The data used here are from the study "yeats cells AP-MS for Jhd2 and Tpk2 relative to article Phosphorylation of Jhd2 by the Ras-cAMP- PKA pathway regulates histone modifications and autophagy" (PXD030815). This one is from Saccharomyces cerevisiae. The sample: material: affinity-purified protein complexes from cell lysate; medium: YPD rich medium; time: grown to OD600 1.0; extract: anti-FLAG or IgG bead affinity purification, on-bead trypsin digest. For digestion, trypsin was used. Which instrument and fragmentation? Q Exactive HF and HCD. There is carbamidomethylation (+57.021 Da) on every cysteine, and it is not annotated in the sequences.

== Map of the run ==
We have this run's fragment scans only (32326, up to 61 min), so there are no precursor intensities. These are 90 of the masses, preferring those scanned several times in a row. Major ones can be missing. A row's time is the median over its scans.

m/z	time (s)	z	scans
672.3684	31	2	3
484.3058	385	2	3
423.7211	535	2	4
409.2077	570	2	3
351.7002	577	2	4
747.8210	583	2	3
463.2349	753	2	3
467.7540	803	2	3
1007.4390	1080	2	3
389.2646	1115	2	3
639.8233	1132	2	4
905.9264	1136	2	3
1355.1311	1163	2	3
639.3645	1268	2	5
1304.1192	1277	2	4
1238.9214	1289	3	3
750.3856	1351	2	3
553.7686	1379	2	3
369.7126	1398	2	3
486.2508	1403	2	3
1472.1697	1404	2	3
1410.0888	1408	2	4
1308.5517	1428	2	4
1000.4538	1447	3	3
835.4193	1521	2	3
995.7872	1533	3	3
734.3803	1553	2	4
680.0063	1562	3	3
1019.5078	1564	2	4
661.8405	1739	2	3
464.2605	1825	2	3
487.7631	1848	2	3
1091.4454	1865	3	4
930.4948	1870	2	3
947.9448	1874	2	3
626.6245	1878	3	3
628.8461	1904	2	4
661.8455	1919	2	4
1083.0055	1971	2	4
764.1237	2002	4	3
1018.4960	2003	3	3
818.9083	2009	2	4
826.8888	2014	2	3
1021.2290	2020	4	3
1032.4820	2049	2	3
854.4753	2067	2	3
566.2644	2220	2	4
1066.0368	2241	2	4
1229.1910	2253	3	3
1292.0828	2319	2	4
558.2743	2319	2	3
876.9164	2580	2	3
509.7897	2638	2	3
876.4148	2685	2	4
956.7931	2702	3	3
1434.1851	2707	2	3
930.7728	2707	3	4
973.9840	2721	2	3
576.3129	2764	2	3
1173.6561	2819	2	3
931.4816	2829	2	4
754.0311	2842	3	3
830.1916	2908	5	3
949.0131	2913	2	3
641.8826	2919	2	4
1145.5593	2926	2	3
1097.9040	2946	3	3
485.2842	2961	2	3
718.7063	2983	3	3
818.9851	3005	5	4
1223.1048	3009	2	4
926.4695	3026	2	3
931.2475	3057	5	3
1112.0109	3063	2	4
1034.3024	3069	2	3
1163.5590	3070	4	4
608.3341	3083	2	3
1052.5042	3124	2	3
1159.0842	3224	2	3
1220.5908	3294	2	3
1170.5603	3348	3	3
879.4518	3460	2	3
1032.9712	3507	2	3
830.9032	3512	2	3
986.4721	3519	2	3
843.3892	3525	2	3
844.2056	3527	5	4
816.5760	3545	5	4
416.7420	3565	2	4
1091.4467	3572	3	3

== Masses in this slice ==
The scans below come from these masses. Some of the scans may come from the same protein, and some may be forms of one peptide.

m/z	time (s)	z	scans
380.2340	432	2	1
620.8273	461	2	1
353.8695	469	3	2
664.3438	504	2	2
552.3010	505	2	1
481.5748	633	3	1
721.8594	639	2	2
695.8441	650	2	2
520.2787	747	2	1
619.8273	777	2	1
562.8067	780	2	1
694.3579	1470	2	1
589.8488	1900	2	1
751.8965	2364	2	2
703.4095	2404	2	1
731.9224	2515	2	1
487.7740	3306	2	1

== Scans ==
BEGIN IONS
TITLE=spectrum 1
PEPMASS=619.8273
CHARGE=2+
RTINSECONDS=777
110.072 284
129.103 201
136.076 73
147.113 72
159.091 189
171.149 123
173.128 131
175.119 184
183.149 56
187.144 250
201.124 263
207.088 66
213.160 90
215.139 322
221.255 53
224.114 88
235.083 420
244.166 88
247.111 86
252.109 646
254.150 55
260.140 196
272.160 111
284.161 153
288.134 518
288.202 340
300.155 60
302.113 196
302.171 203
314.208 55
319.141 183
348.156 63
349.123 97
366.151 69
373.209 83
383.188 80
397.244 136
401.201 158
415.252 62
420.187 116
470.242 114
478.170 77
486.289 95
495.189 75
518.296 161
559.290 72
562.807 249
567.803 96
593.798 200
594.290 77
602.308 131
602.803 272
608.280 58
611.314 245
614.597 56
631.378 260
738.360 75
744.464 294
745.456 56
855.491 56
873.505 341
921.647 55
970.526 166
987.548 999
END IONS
Candidates:
  NHNELLTEIR (99%)
From: ATP synthase subunit alpha, mitochondrial (ATP1, P07251)
Explained peaks: y1 = 175.12, y2 = 288.20, y4 = 518.30, y5 = 631.38, y6 = 744.46, y7 = 873.51, y8 = 987.55, y9^2 = 562.81, b2 = 252.11, b3 = 366.15, b5 = 608.28, y7-H2O = 855.49, y8-NH3 = 970.53, b2-NH3 = 235.08, b3-NH3 = 349.12, b4-NH3 = 478.17, a2 = 224.11, precursor-NH3^2 = 611.31, int(LT-CO) = 187.14, int(LT) = 215.14, immonium H = 110.07

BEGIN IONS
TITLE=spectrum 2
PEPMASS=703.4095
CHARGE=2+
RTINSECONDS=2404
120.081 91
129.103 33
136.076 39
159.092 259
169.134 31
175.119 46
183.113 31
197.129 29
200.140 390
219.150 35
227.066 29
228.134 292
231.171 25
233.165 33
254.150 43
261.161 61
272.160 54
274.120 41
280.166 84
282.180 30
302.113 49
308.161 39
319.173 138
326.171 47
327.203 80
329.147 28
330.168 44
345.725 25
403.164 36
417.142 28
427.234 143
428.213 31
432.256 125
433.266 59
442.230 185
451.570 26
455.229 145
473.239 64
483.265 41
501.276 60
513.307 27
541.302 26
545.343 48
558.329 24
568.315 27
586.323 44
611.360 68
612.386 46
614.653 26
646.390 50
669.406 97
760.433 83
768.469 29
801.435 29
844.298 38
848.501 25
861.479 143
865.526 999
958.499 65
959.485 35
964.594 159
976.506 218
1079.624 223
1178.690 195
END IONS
Candidates:
  NIVDVPVGPGLLGR (99%)
From: ATP synthase subunit alpha, mitochondrial (ATP1, P07251)
Explained peaks: y1 = 175.12, y6 = 612.39, y7 = 669.41, y8 = 768.47, y9 = 865.53, y9^2 = 433.27, y10 = 964.59, y11 = 1079.62, y12 = 1178.69, y13^2 = 646.39, b2 = 228.13, b3 = 327.20, b4 = 442.23, b5 = 541.30, y9-NH3 = 848.50, a2 = 200.14, a5 = 513.31, int(VP-CO) = 169.13, int(VP) = 197.13, int(PVG) = 254.15

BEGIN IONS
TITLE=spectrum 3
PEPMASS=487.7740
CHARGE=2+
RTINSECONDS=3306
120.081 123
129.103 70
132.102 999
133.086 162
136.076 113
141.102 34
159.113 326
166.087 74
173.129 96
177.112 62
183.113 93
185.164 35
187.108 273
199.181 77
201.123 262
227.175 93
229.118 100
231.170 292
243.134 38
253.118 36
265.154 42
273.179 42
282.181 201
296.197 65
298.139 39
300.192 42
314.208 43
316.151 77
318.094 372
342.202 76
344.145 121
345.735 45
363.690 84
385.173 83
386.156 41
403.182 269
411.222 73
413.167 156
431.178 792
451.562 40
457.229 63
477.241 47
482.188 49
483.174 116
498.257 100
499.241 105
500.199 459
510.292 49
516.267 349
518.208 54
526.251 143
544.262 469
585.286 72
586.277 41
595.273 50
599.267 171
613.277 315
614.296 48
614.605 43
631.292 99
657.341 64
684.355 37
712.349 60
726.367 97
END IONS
Candidates:
  ISDDILSVL (99%)
From: Protein BMH1 (BMH1, P29311) (or a close relative)
Explained peaks: y1 = 132.10, y2 = 231.17, b2 = 201.12, b3 = 316.15, b4 = 431.18, b5 = 544.26, b6 = 657.34, y3-H2O = 300.19, b2-H2O = 183.11, b3-H2O = 298.14, b4-H2O = 413.17, b5-H2O = 526.25, b7-H2O = 726.37, a2 = 173.13, a4 = 403.18, a5 = 516.27, int(ILS-H2O) = 296.20, int(ILS) = 314.21, int(SDD) = 318.09, int(DIL) = 342.20, int(DDI) = 344.15, int(DDIL) = 457.23

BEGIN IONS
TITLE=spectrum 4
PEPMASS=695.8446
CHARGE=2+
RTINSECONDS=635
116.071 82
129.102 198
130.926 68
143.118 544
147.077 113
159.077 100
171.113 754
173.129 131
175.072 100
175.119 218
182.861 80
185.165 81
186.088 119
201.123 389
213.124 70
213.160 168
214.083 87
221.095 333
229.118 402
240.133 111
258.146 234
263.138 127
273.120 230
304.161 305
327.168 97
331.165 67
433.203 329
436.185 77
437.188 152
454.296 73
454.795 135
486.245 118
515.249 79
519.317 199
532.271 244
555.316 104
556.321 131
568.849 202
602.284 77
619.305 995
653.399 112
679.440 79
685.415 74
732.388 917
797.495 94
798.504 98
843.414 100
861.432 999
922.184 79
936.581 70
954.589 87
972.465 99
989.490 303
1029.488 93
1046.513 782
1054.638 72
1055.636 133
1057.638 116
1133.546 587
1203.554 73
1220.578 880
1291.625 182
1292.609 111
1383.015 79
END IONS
Candidates:
  VASSGQELSVEER (99%)
From: Protein BMH1 (BMH1, P29311) (or a close relative)
Explained peaks: y1 = 175.12, y2 = 304.16, y3 = 433.20, y4 = 532.27, y5 = 619.31, y6 = 732.39, y7 = 861.43, y8 = 989.49, y9 = 1046.51, y10 = 1133.55, y11 = 1220.58, y12 = 1291.63, b2 = 171.11, b3 = 258.15, y4-NH3 = 515.25, y5-NH3 = 602.28, y7-H2O = 843.41, y8-NH3 = 972.47, y8-H2O^2 = 486.25, y9-NH3 = 1029.49, y11-NH3 = 1203.55, b3-H2O = 240.13, b4-H2O = 327.17, a2 = 143.12, int(SS-CO) = 147.08, int(AS) = 159.08, int(LS-CO) = 173.13, int(SS) = 175.07, int(GQ) = 186.09, int(LS) = 201.12, int(VE) = 229.12, int(SGQ) = 273.12

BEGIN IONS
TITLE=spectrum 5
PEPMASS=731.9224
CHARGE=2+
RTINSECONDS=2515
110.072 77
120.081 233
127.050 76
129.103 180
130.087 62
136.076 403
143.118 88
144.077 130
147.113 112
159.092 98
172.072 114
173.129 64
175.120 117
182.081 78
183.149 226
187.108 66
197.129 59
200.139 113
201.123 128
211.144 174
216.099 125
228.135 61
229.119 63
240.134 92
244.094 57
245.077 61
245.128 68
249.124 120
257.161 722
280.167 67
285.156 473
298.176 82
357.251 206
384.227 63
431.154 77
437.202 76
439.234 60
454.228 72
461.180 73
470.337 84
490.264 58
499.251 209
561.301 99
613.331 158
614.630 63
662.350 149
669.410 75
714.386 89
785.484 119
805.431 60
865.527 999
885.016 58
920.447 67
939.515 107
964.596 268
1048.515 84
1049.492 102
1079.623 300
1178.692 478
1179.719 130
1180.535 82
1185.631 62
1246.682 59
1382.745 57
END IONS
Against scan 2, this peptide measures about 57.03 Da heavier. Recurring here: scan 2's y1, y7, y9, y10, y11 and y12. Moved by the same mass: scan 2's b2 to 285.16 (b3 here), b3 to 384.23 (b4 here), b4 to 499.25 (b5 here).
Candidates:
  GNIVDVPVGPGLLGR (99%)
From: ATP synthase subunit alpha, mitochondrial (ATP1, P07251)
Explained peaks: y1 = 175.12, y7 = 669.41, y9 = 865.53, y10 = 964.60, y11 = 1079.62, y12 = 1178.69, b2 = 172.07, b3 = 285.16, b4 = 384.23, b5 = 499.25, a2 = 144.08, a3 = 257.16, int(VP) = 197.13, int(NI-CO) = 200.14, int(NI) = 228.14

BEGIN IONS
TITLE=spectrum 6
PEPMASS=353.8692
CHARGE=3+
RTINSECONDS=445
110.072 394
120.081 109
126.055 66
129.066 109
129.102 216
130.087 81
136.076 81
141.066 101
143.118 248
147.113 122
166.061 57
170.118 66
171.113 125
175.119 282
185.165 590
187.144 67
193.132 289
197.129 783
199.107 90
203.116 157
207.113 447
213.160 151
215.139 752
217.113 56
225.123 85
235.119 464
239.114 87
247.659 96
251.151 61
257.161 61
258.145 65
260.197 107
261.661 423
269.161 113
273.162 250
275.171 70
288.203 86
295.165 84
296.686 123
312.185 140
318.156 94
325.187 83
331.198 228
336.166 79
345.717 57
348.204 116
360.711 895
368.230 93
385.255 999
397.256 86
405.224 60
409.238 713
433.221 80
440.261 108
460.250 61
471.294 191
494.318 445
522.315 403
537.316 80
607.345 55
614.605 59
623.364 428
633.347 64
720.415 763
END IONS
Candidates:
  ELPPTHPIR (99%)
From: Protein BMH1 (BMH1, P29311) (or a close relative)
Explained peaks: y1 = 175.12, y2 = 288.20, y3 = 385.26, y3^2 = 193.13, y4 = 522.32, y4^2 = 261.66, y5 = 623.36, y5^2 = 312.19, y6 = 720.42, y6^2 = 360.71, y7^2 = 409.24, y7^3 = 273.16, y3-NH3 = 368.23, b2-H2O = 225.12, a2 = 215.14, int(PT-CO) = 171.11, int(PT) = 199.11, int(HP) = 235.12, int(TH) = 239.11, int(PTH-H2O) = 318.16, int(PTH) = 336.17, int(HPI) = 348.20, int(PPTH) = 433.22, immonium H = 110.07

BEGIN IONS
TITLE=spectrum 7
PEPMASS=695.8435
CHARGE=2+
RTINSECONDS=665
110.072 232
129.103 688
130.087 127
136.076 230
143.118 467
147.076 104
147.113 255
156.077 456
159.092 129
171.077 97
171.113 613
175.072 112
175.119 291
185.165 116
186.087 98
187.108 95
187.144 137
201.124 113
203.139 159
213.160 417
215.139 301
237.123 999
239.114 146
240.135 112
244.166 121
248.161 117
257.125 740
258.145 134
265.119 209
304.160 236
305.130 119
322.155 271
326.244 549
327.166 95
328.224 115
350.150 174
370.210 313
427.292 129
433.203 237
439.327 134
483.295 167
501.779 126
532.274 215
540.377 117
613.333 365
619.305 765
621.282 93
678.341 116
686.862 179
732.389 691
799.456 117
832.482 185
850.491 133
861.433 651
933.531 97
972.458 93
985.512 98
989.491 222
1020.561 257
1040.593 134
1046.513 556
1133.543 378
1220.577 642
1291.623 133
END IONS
Same precursor as scan 4. Shared peaks include that scan's y5, y6, y7, y8, y9, y10, y11 and y12.
Candidates:
  VASSGQELSVEER (99%)
From: Protein BMH1 (BMH1, P29311) (or a close relative)
Explained peaks: y1 = 175.12, y2 = 304.16, y3 = 433.20, y4 = 532.27, y5 = 619.31, y6 = 732.39, y7 = 861.43, y8 = 989.49, y9 = 1046.51, y10 = 1133.54, y11 = 1220.58, y12 = 1291.62, b2 = 171.11, b3 = 258.15, y8-NH3 = 972.46, b3-H2O = 240.14, b4-H2O = 327.17, a2 = 143.12

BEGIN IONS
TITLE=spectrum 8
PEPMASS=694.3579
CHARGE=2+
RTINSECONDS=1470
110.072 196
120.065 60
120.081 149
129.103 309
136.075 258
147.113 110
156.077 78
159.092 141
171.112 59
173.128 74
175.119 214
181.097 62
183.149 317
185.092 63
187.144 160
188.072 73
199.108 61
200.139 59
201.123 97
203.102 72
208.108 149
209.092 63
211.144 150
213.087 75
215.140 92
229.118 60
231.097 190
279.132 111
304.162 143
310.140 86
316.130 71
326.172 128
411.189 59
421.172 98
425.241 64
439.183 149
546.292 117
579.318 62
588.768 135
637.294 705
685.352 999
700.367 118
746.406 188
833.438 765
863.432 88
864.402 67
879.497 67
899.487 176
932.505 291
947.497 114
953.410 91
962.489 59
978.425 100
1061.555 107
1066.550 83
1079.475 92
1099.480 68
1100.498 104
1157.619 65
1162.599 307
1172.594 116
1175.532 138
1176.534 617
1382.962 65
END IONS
Candidates:
  QPTEVSSILEER (99%)
From: ATP synthase subunit alpha, mitochondrial (ATP1, P07251)
Explained peaks: y1 = 175.12, y2 = 304.16, y4 = 546.29, y6 = 746.41, y7 = 833.44, y8 = 932.51, y9 = 1061.56, y10 = 1162.60, b2-H2O = 208.11, b2-NH3 = 209.09, b3-NH3 = 310.14, b4-NH3 = 439.18, b10-H2O = 1066.55, precursor-H2O^2 = 685.35

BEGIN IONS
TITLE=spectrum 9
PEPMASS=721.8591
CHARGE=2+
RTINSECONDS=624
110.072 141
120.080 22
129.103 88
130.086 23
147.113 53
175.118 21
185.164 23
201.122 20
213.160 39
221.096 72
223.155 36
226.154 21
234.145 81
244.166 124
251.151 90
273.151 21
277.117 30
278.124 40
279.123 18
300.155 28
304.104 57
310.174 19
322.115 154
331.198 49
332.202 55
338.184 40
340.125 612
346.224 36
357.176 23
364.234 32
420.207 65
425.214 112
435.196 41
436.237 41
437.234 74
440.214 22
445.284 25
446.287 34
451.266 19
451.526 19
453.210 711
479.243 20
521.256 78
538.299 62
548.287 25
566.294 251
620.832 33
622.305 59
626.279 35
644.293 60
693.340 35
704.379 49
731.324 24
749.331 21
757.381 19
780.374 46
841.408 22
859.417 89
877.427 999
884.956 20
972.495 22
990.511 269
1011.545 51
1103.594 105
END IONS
Candidates:
  DSHLIPSATTGESK (99%)
From: Protein BMH1 (BMH1, P29311) (or a close relative)
Explained peaks: y1 = 147.11, y2 = 234.15, y4 = 420.21, y5 = 521.26, y6 = 622.31, y7 = 693.34, y8 = 780.37, y9 = 877.43, y10 = 990.51, y11 = 1103.59, y12^2 = 620.83, b3 = 340.13, b4 = 453.21, b5 = 566.29, y1-H2O = 129.10, y1-NH3 = 130.09, y9-H2O = 859.42, y10-H2O = 972.50, b3-H2O = 322.12, b4-H2O = 435.20, b5-H2O = 548.29, a4 = 425.21, a5 = 538.30, int(HL-CO) = 223.16, int(HL) = 251.15, int(SHL) = 338.18, int(PSAT) = 357.18, int(HLI) = 364.23, int(SHLI) = 451.27, immonium H = 110.07

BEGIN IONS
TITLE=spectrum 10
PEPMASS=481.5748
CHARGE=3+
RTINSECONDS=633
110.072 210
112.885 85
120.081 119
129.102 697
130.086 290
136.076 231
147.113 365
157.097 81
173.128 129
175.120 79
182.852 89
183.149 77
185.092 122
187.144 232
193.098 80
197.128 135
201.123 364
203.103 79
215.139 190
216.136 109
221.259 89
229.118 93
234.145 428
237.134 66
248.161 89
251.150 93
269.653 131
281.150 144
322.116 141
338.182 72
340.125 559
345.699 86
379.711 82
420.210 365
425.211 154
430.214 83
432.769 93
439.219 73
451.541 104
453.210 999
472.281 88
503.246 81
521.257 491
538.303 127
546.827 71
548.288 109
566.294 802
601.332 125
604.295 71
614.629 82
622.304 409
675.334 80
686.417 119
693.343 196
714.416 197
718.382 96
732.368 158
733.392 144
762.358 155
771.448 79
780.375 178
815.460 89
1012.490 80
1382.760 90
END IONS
The same neutral mass as scan 9, at another charge and at about the same time. Recurring here: scan 9's b5, y1, y2, y4, y5, y6, y7 and y8.
Candidates:
  DSHLIPSATTGESK (99%)
From: Protein BMH1 (BMH1, P29311) (or a close relative)
Explained peaks: y1 = 147.11, y2 = 234.15, y4 = 420.21, y5 = 521.26, y6 = 622.30, y7 = 693.34, y8 = 780.38, y9^2 = 439.22, b3 = 340.13, b4 = 453.21, b5 = 566.29, y1-H2O = 129.10, y1-NH3 = 130.09, y2-H2O = 216.14, y5-H2O = 503.25, y6-H2O = 604.30, y7-H2O = 675.33, y8-H2O = 762.36, y9-H2O^2 = 430.21, b3-H2O = 322.12, b5-H2O = 548.29, b7-H2O = 732.37, a5 = 538.30, int(PS-CO) = 157.10, int(PS) = 185.09, int(TT) = 203.10, int(HL) = 251.15, int(SHL) = 338.18, immonium H = 110.07

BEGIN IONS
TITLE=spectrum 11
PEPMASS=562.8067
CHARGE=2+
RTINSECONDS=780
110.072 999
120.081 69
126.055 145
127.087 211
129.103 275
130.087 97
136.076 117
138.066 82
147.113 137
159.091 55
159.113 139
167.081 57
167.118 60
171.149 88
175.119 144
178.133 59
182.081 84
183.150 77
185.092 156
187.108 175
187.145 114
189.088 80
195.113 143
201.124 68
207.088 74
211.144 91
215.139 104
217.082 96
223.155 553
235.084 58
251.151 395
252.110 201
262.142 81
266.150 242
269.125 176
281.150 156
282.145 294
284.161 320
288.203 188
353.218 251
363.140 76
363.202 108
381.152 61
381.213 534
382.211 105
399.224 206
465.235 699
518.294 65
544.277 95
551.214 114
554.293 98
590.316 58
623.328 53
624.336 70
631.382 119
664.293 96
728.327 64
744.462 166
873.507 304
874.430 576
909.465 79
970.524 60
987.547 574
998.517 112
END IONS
Compared with scan 1, the neutral mass is about 114.04 Da lighter. Shared peaks include that scan's y1, y2, y4, y5, y6, y7 and y8. Shifted by that mass: scan 1's b3 to 252.11 (b2 here).
Candidates:
  HNELLTEIR (99%)
From: ATP synthase subunit alpha, mitochondrial (ATP1, P07251)
Explained peaks: y1 = 175.12, y2 = 288.20, y4 = 518.29, y5 = 631.38, y6 = 744.46, y7 = 873.51, y8 = 987.55, b2 = 252.11, b3 = 381.15, y8-NH3 = 970.52, b2-NH3 = 235.08, b3-H2O = 363.14, precursor-NH3^2 = 554.29, immonium H = 110.07

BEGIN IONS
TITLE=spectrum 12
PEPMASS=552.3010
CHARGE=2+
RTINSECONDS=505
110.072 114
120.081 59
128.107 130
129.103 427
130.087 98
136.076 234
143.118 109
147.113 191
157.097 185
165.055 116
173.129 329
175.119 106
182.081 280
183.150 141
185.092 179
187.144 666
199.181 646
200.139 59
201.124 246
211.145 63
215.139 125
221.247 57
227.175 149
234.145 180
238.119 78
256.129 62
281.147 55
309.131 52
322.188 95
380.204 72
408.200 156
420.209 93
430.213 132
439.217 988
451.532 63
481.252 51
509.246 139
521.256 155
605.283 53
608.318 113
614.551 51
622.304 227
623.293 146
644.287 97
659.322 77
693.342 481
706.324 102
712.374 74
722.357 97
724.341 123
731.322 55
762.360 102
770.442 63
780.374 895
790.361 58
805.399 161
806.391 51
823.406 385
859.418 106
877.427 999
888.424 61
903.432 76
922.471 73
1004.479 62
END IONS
Compared with scan 10, this peptide measures about 339.12 Da lighter. Recurring here: scan 10's y1, y2, y4, y5, y6, y7, y8 and y9^2. Moved by the same mass: scan 10's b5 to 227.18 (b2 here).
Candidates:
  LIPSATTGESK (99%)
From: Protein BMH1 (BMH1, P29311) (or a close relative)
Explained peaks: y1 = 147.11, y2 = 234.15, y4 = 420.21, y5 = 521.26, y6 = 622.30, y7 = 693.34, y8 = 780.37, y9 = 877.43, y9^2 = 439.22, b2 = 227.18, y1-H2O = 129.10, y1-NH3 = 130.09, y6-NH3 = 605.28, y8-H2O = 762.36, y9-H2O = 859.42, y9-H2O^2 = 430.21, a2 = 199.18, int(PS-CO) = 157.10, int(IP-CO) = 183.15, int(PS) = 185.09, int(IP) = 211.15, int(PSA-H2O) = 238.12, int(PSA) = 256.13

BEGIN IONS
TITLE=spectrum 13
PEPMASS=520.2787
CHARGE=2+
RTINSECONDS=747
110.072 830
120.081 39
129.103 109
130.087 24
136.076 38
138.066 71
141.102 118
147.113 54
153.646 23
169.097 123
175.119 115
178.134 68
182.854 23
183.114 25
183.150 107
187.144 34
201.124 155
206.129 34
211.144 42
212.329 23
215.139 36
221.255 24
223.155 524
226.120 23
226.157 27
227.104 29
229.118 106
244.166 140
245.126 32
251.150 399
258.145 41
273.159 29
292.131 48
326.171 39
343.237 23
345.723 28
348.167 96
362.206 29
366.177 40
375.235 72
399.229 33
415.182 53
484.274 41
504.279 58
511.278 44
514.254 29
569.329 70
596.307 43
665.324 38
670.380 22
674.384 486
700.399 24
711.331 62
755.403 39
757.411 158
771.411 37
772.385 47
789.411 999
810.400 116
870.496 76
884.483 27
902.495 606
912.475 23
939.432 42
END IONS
Candidates:
  HLDGIELSR (99%)
From: ATP synthase subunit alpha, mitochondrial (ATP1, P07251)
Explained peaks: y1 = 175.12, y3 = 375.24, y4 = 504.28, y6 = 674.38, y7 = 789.41, y8 = 902.50, b2 = 251.15, b3 = 366.18, b6 = 665.32, y2-NH3 = 245.13, y7-NH3 = 772.39, y8-H2O = 884.48, b3-H2O = 348.17, a2 = 223.16, precursor-H2O^2 = 511.28, int(LS-H2O) = 183.11, int(LS) = 201.12, int(LD) = 229.12, int(DGIE) = 415.18, immonium H = 110.07

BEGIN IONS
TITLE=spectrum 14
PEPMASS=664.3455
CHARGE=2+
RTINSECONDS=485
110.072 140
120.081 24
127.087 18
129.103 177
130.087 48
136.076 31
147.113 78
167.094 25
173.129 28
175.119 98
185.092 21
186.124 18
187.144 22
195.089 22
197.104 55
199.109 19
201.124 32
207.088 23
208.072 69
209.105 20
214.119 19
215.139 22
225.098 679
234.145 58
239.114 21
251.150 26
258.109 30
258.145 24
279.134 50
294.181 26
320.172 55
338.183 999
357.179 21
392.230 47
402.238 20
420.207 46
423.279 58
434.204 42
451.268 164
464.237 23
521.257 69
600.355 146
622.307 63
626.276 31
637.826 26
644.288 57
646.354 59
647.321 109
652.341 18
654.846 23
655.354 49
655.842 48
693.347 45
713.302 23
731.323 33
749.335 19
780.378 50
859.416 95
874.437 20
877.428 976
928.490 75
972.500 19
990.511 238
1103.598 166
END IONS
Relative to scan 10, the neutral mass is about 115.03 Da lighter. The peaks in common include that scan's y1, y2, y4, y5, y6, y7 and y8. Shifted by that mass: that scan's b3 to 225.10 (b2 here), b4 to 338.18 (b3 here), b5 to 451.27 (b4 here).
Candidates:
  SHLIPSATTGESK (99%)
From: Protein BMH1 (BMH1, P29311) (or a close relative)
Explained peaks: y1 = 147.11, y2 = 234.15, y4 = 420.21, y5 = 521.26, y6 = 622.31, y7 = 693.35, y8 = 780.38, y9 = 877.43, y10 = 990.51, y11 = 1103.60, b2 = 225.10, b3 = 338.18, b4 = 451.27, y1-H2O = 129.10, y1-NH3 = 130.09, y9-H2O = 859.42, y10-H2O = 972.50, b2-H2O = 207.09, b3-H2O = 320.17, a2 = 197.10, int(PS) = 185.09, int(HL) = 251.15, int(PSAT) = 357.18, immonium H = 110.07

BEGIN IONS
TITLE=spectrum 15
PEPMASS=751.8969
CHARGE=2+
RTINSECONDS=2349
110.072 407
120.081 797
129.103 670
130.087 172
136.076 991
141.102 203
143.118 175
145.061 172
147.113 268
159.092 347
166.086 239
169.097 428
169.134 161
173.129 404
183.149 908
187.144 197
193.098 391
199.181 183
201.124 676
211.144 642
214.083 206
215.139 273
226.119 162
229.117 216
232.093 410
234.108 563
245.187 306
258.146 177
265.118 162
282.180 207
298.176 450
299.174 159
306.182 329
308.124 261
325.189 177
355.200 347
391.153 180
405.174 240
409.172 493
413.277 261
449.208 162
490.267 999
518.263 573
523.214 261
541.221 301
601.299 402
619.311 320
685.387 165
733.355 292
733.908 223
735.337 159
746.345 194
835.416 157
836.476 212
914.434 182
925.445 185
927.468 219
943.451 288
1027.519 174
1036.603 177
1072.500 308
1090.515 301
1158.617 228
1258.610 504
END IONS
Candidates: none found

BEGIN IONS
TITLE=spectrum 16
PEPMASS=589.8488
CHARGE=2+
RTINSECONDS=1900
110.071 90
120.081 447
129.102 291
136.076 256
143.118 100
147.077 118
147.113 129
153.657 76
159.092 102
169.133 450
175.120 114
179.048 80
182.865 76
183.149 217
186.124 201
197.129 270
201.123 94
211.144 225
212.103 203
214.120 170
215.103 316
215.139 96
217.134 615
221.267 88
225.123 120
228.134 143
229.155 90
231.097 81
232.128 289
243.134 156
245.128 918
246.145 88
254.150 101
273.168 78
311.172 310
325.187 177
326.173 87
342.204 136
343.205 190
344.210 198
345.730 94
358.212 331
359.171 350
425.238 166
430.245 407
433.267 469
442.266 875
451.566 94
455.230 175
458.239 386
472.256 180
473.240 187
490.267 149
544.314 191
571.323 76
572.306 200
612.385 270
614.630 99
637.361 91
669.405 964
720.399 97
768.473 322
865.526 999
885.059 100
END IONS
Relative to scan 2, the neutral mass is about 227.12 Da lighter. Recurring here: scan 2's y1, y6, y7, y8, y9 and y9^2. Moved by the same mass: scan 2's b4 to 215.10 (b2 here).
Candidates:
  VDVPVGPGLLGR (99%)
From: ATP synthase subunit alpha, mitochondrial (ATP1, P07251)
Explained peaks: y1 = 175.12, y6 = 612.39, y7 = 669.41, y8 = 768.47, y9 = 865.53, y9^2 = 433.27, b2 = 215.10, int(GPG) = 212.10, int(PVG) = 254.15, int(VGPG) = 311.17, int(GPGL) = 325.19

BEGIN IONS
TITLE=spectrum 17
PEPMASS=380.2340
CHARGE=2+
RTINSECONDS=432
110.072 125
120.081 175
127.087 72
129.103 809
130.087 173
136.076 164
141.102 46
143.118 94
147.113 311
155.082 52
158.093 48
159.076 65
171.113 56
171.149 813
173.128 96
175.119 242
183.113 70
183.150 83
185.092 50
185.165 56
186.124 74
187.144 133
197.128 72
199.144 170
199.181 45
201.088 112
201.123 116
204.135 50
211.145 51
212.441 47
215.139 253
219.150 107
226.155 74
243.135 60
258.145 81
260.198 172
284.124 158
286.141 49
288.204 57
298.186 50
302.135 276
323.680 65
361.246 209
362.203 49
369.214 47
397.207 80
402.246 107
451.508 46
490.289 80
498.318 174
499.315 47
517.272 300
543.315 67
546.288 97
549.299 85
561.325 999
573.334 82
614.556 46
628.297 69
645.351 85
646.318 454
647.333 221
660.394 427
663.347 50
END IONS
Candidates:
  VVAETLK (99%)
From: Transcription initiation factor IIA subunit 2 (TOA2, P32774)
Explained peaks: y1 = 147.11, y2 = 260.20, y3 = 361.25, y4 = 490.29, y5 = 561.33, y6 = 660.39, b2 = 199.14, y1-H2O = 129.10, y1-NH3 = 130.09, y5-H2O = 543.32, a2 = 171.15, int(AET-H2O) = 284.12, int(AET) = 302.14

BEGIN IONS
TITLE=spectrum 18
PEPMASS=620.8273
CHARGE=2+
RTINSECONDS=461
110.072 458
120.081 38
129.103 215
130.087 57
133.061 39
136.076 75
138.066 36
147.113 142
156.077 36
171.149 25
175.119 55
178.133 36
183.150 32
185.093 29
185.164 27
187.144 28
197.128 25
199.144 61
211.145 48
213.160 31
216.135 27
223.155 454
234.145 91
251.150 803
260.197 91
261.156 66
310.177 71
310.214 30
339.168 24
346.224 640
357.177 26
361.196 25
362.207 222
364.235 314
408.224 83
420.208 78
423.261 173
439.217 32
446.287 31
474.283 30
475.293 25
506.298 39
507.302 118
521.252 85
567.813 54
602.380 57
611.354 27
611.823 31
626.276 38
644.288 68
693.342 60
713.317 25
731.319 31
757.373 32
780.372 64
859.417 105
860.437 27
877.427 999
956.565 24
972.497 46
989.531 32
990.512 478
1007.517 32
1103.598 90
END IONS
Against scan 14, the neutral mass is about 87.04 Da lighter. Shared peaks include scan 14's y2, y4, y5, y7, y8, y9, y10 and y11. Moved by the same mass: scan 14's b3 to 251.15 (b2 here), b4 to 364.24 (b3 here).
Candidates:
  HLIPSATTGESK (99%)
From: Protein BMH1 (BMH1, P29311) (or a close relative)
Explained peaks: y1 = 147.11, y2 = 234.15, y4 = 420.21, y5 = 521.25, y7 = 693.34, y8 = 780.37, y9 = 877.43, y9^2 = 439.22, y10 = 990.51, y11 = 1103.60, b2 = 251.15, b3 = 364.24, b10 = 1007.52, y1-H2O = 129.10, y1-NH3 = 130.09, y2-H2O = 216.14, y9-H2O = 859.42, y10-H2O = 972.50, b3-H2O = 346.22, a2 = 223.16, precursor-H2O^2 = 611.82, int(IP-CO) = 183.15, int(PS) = 185.09, int(IP) = 211.15, int(PSAT) = 357.18, immonium H = 110.07

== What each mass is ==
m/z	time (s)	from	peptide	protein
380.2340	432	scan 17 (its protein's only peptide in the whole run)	VVAETLK	TOA2 (rests on one peptide)
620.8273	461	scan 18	HLIPSATTGESK	BMH1 (or a close relative)
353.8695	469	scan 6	ELPPTHPIR	BMH1 (or a close relative)
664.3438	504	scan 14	SHLIPSATTGESK	BMH1 (or a close relative)
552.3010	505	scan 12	LIPSATTGESK	BMH1 (or a close relative)
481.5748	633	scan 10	DSHLIPSATTGESK	BMH1 (or a close relative)
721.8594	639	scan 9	DSHLIPSATTGESK	BMH1 (or a close relative)
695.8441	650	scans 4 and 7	VASSGQELSVEER	BMH1 (or a close relative)
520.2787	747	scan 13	HLDGIELSR	ATP1
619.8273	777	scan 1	NHNELLTEIR	ATP1
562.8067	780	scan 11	HNELLTEIR	ATP1
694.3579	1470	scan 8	QPTEVSSILEER	ATP1
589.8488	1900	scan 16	VDVPVGPGLLGR	ATP1
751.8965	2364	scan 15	unlabelled	-
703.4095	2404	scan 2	NIVDVPVGPGLLGR	ATP1
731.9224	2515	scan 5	GNIVDVPVGPGLLGR	ATP1
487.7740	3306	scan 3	ISDDILSVL	BMH1 (or a close relative)

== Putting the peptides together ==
- Scans 1, 2, 5, 8, 11, 13 and 16: 7 peptides of ATP synthase subunit alpha, mitochondrial (ATP1, P07251). These scans cover residues 41-52, 129-143, 489-497 and 512-521 of its 545 residues.
- Scans 3, 4, 6, 7, 9, 10, 12, 14 and 18: 7 peptides of Protein BMH1 (BMH1, P29311). These scans cover residues 31-43, 98-120 and 164-172 of its 267 residues. Each could also come from a close relative.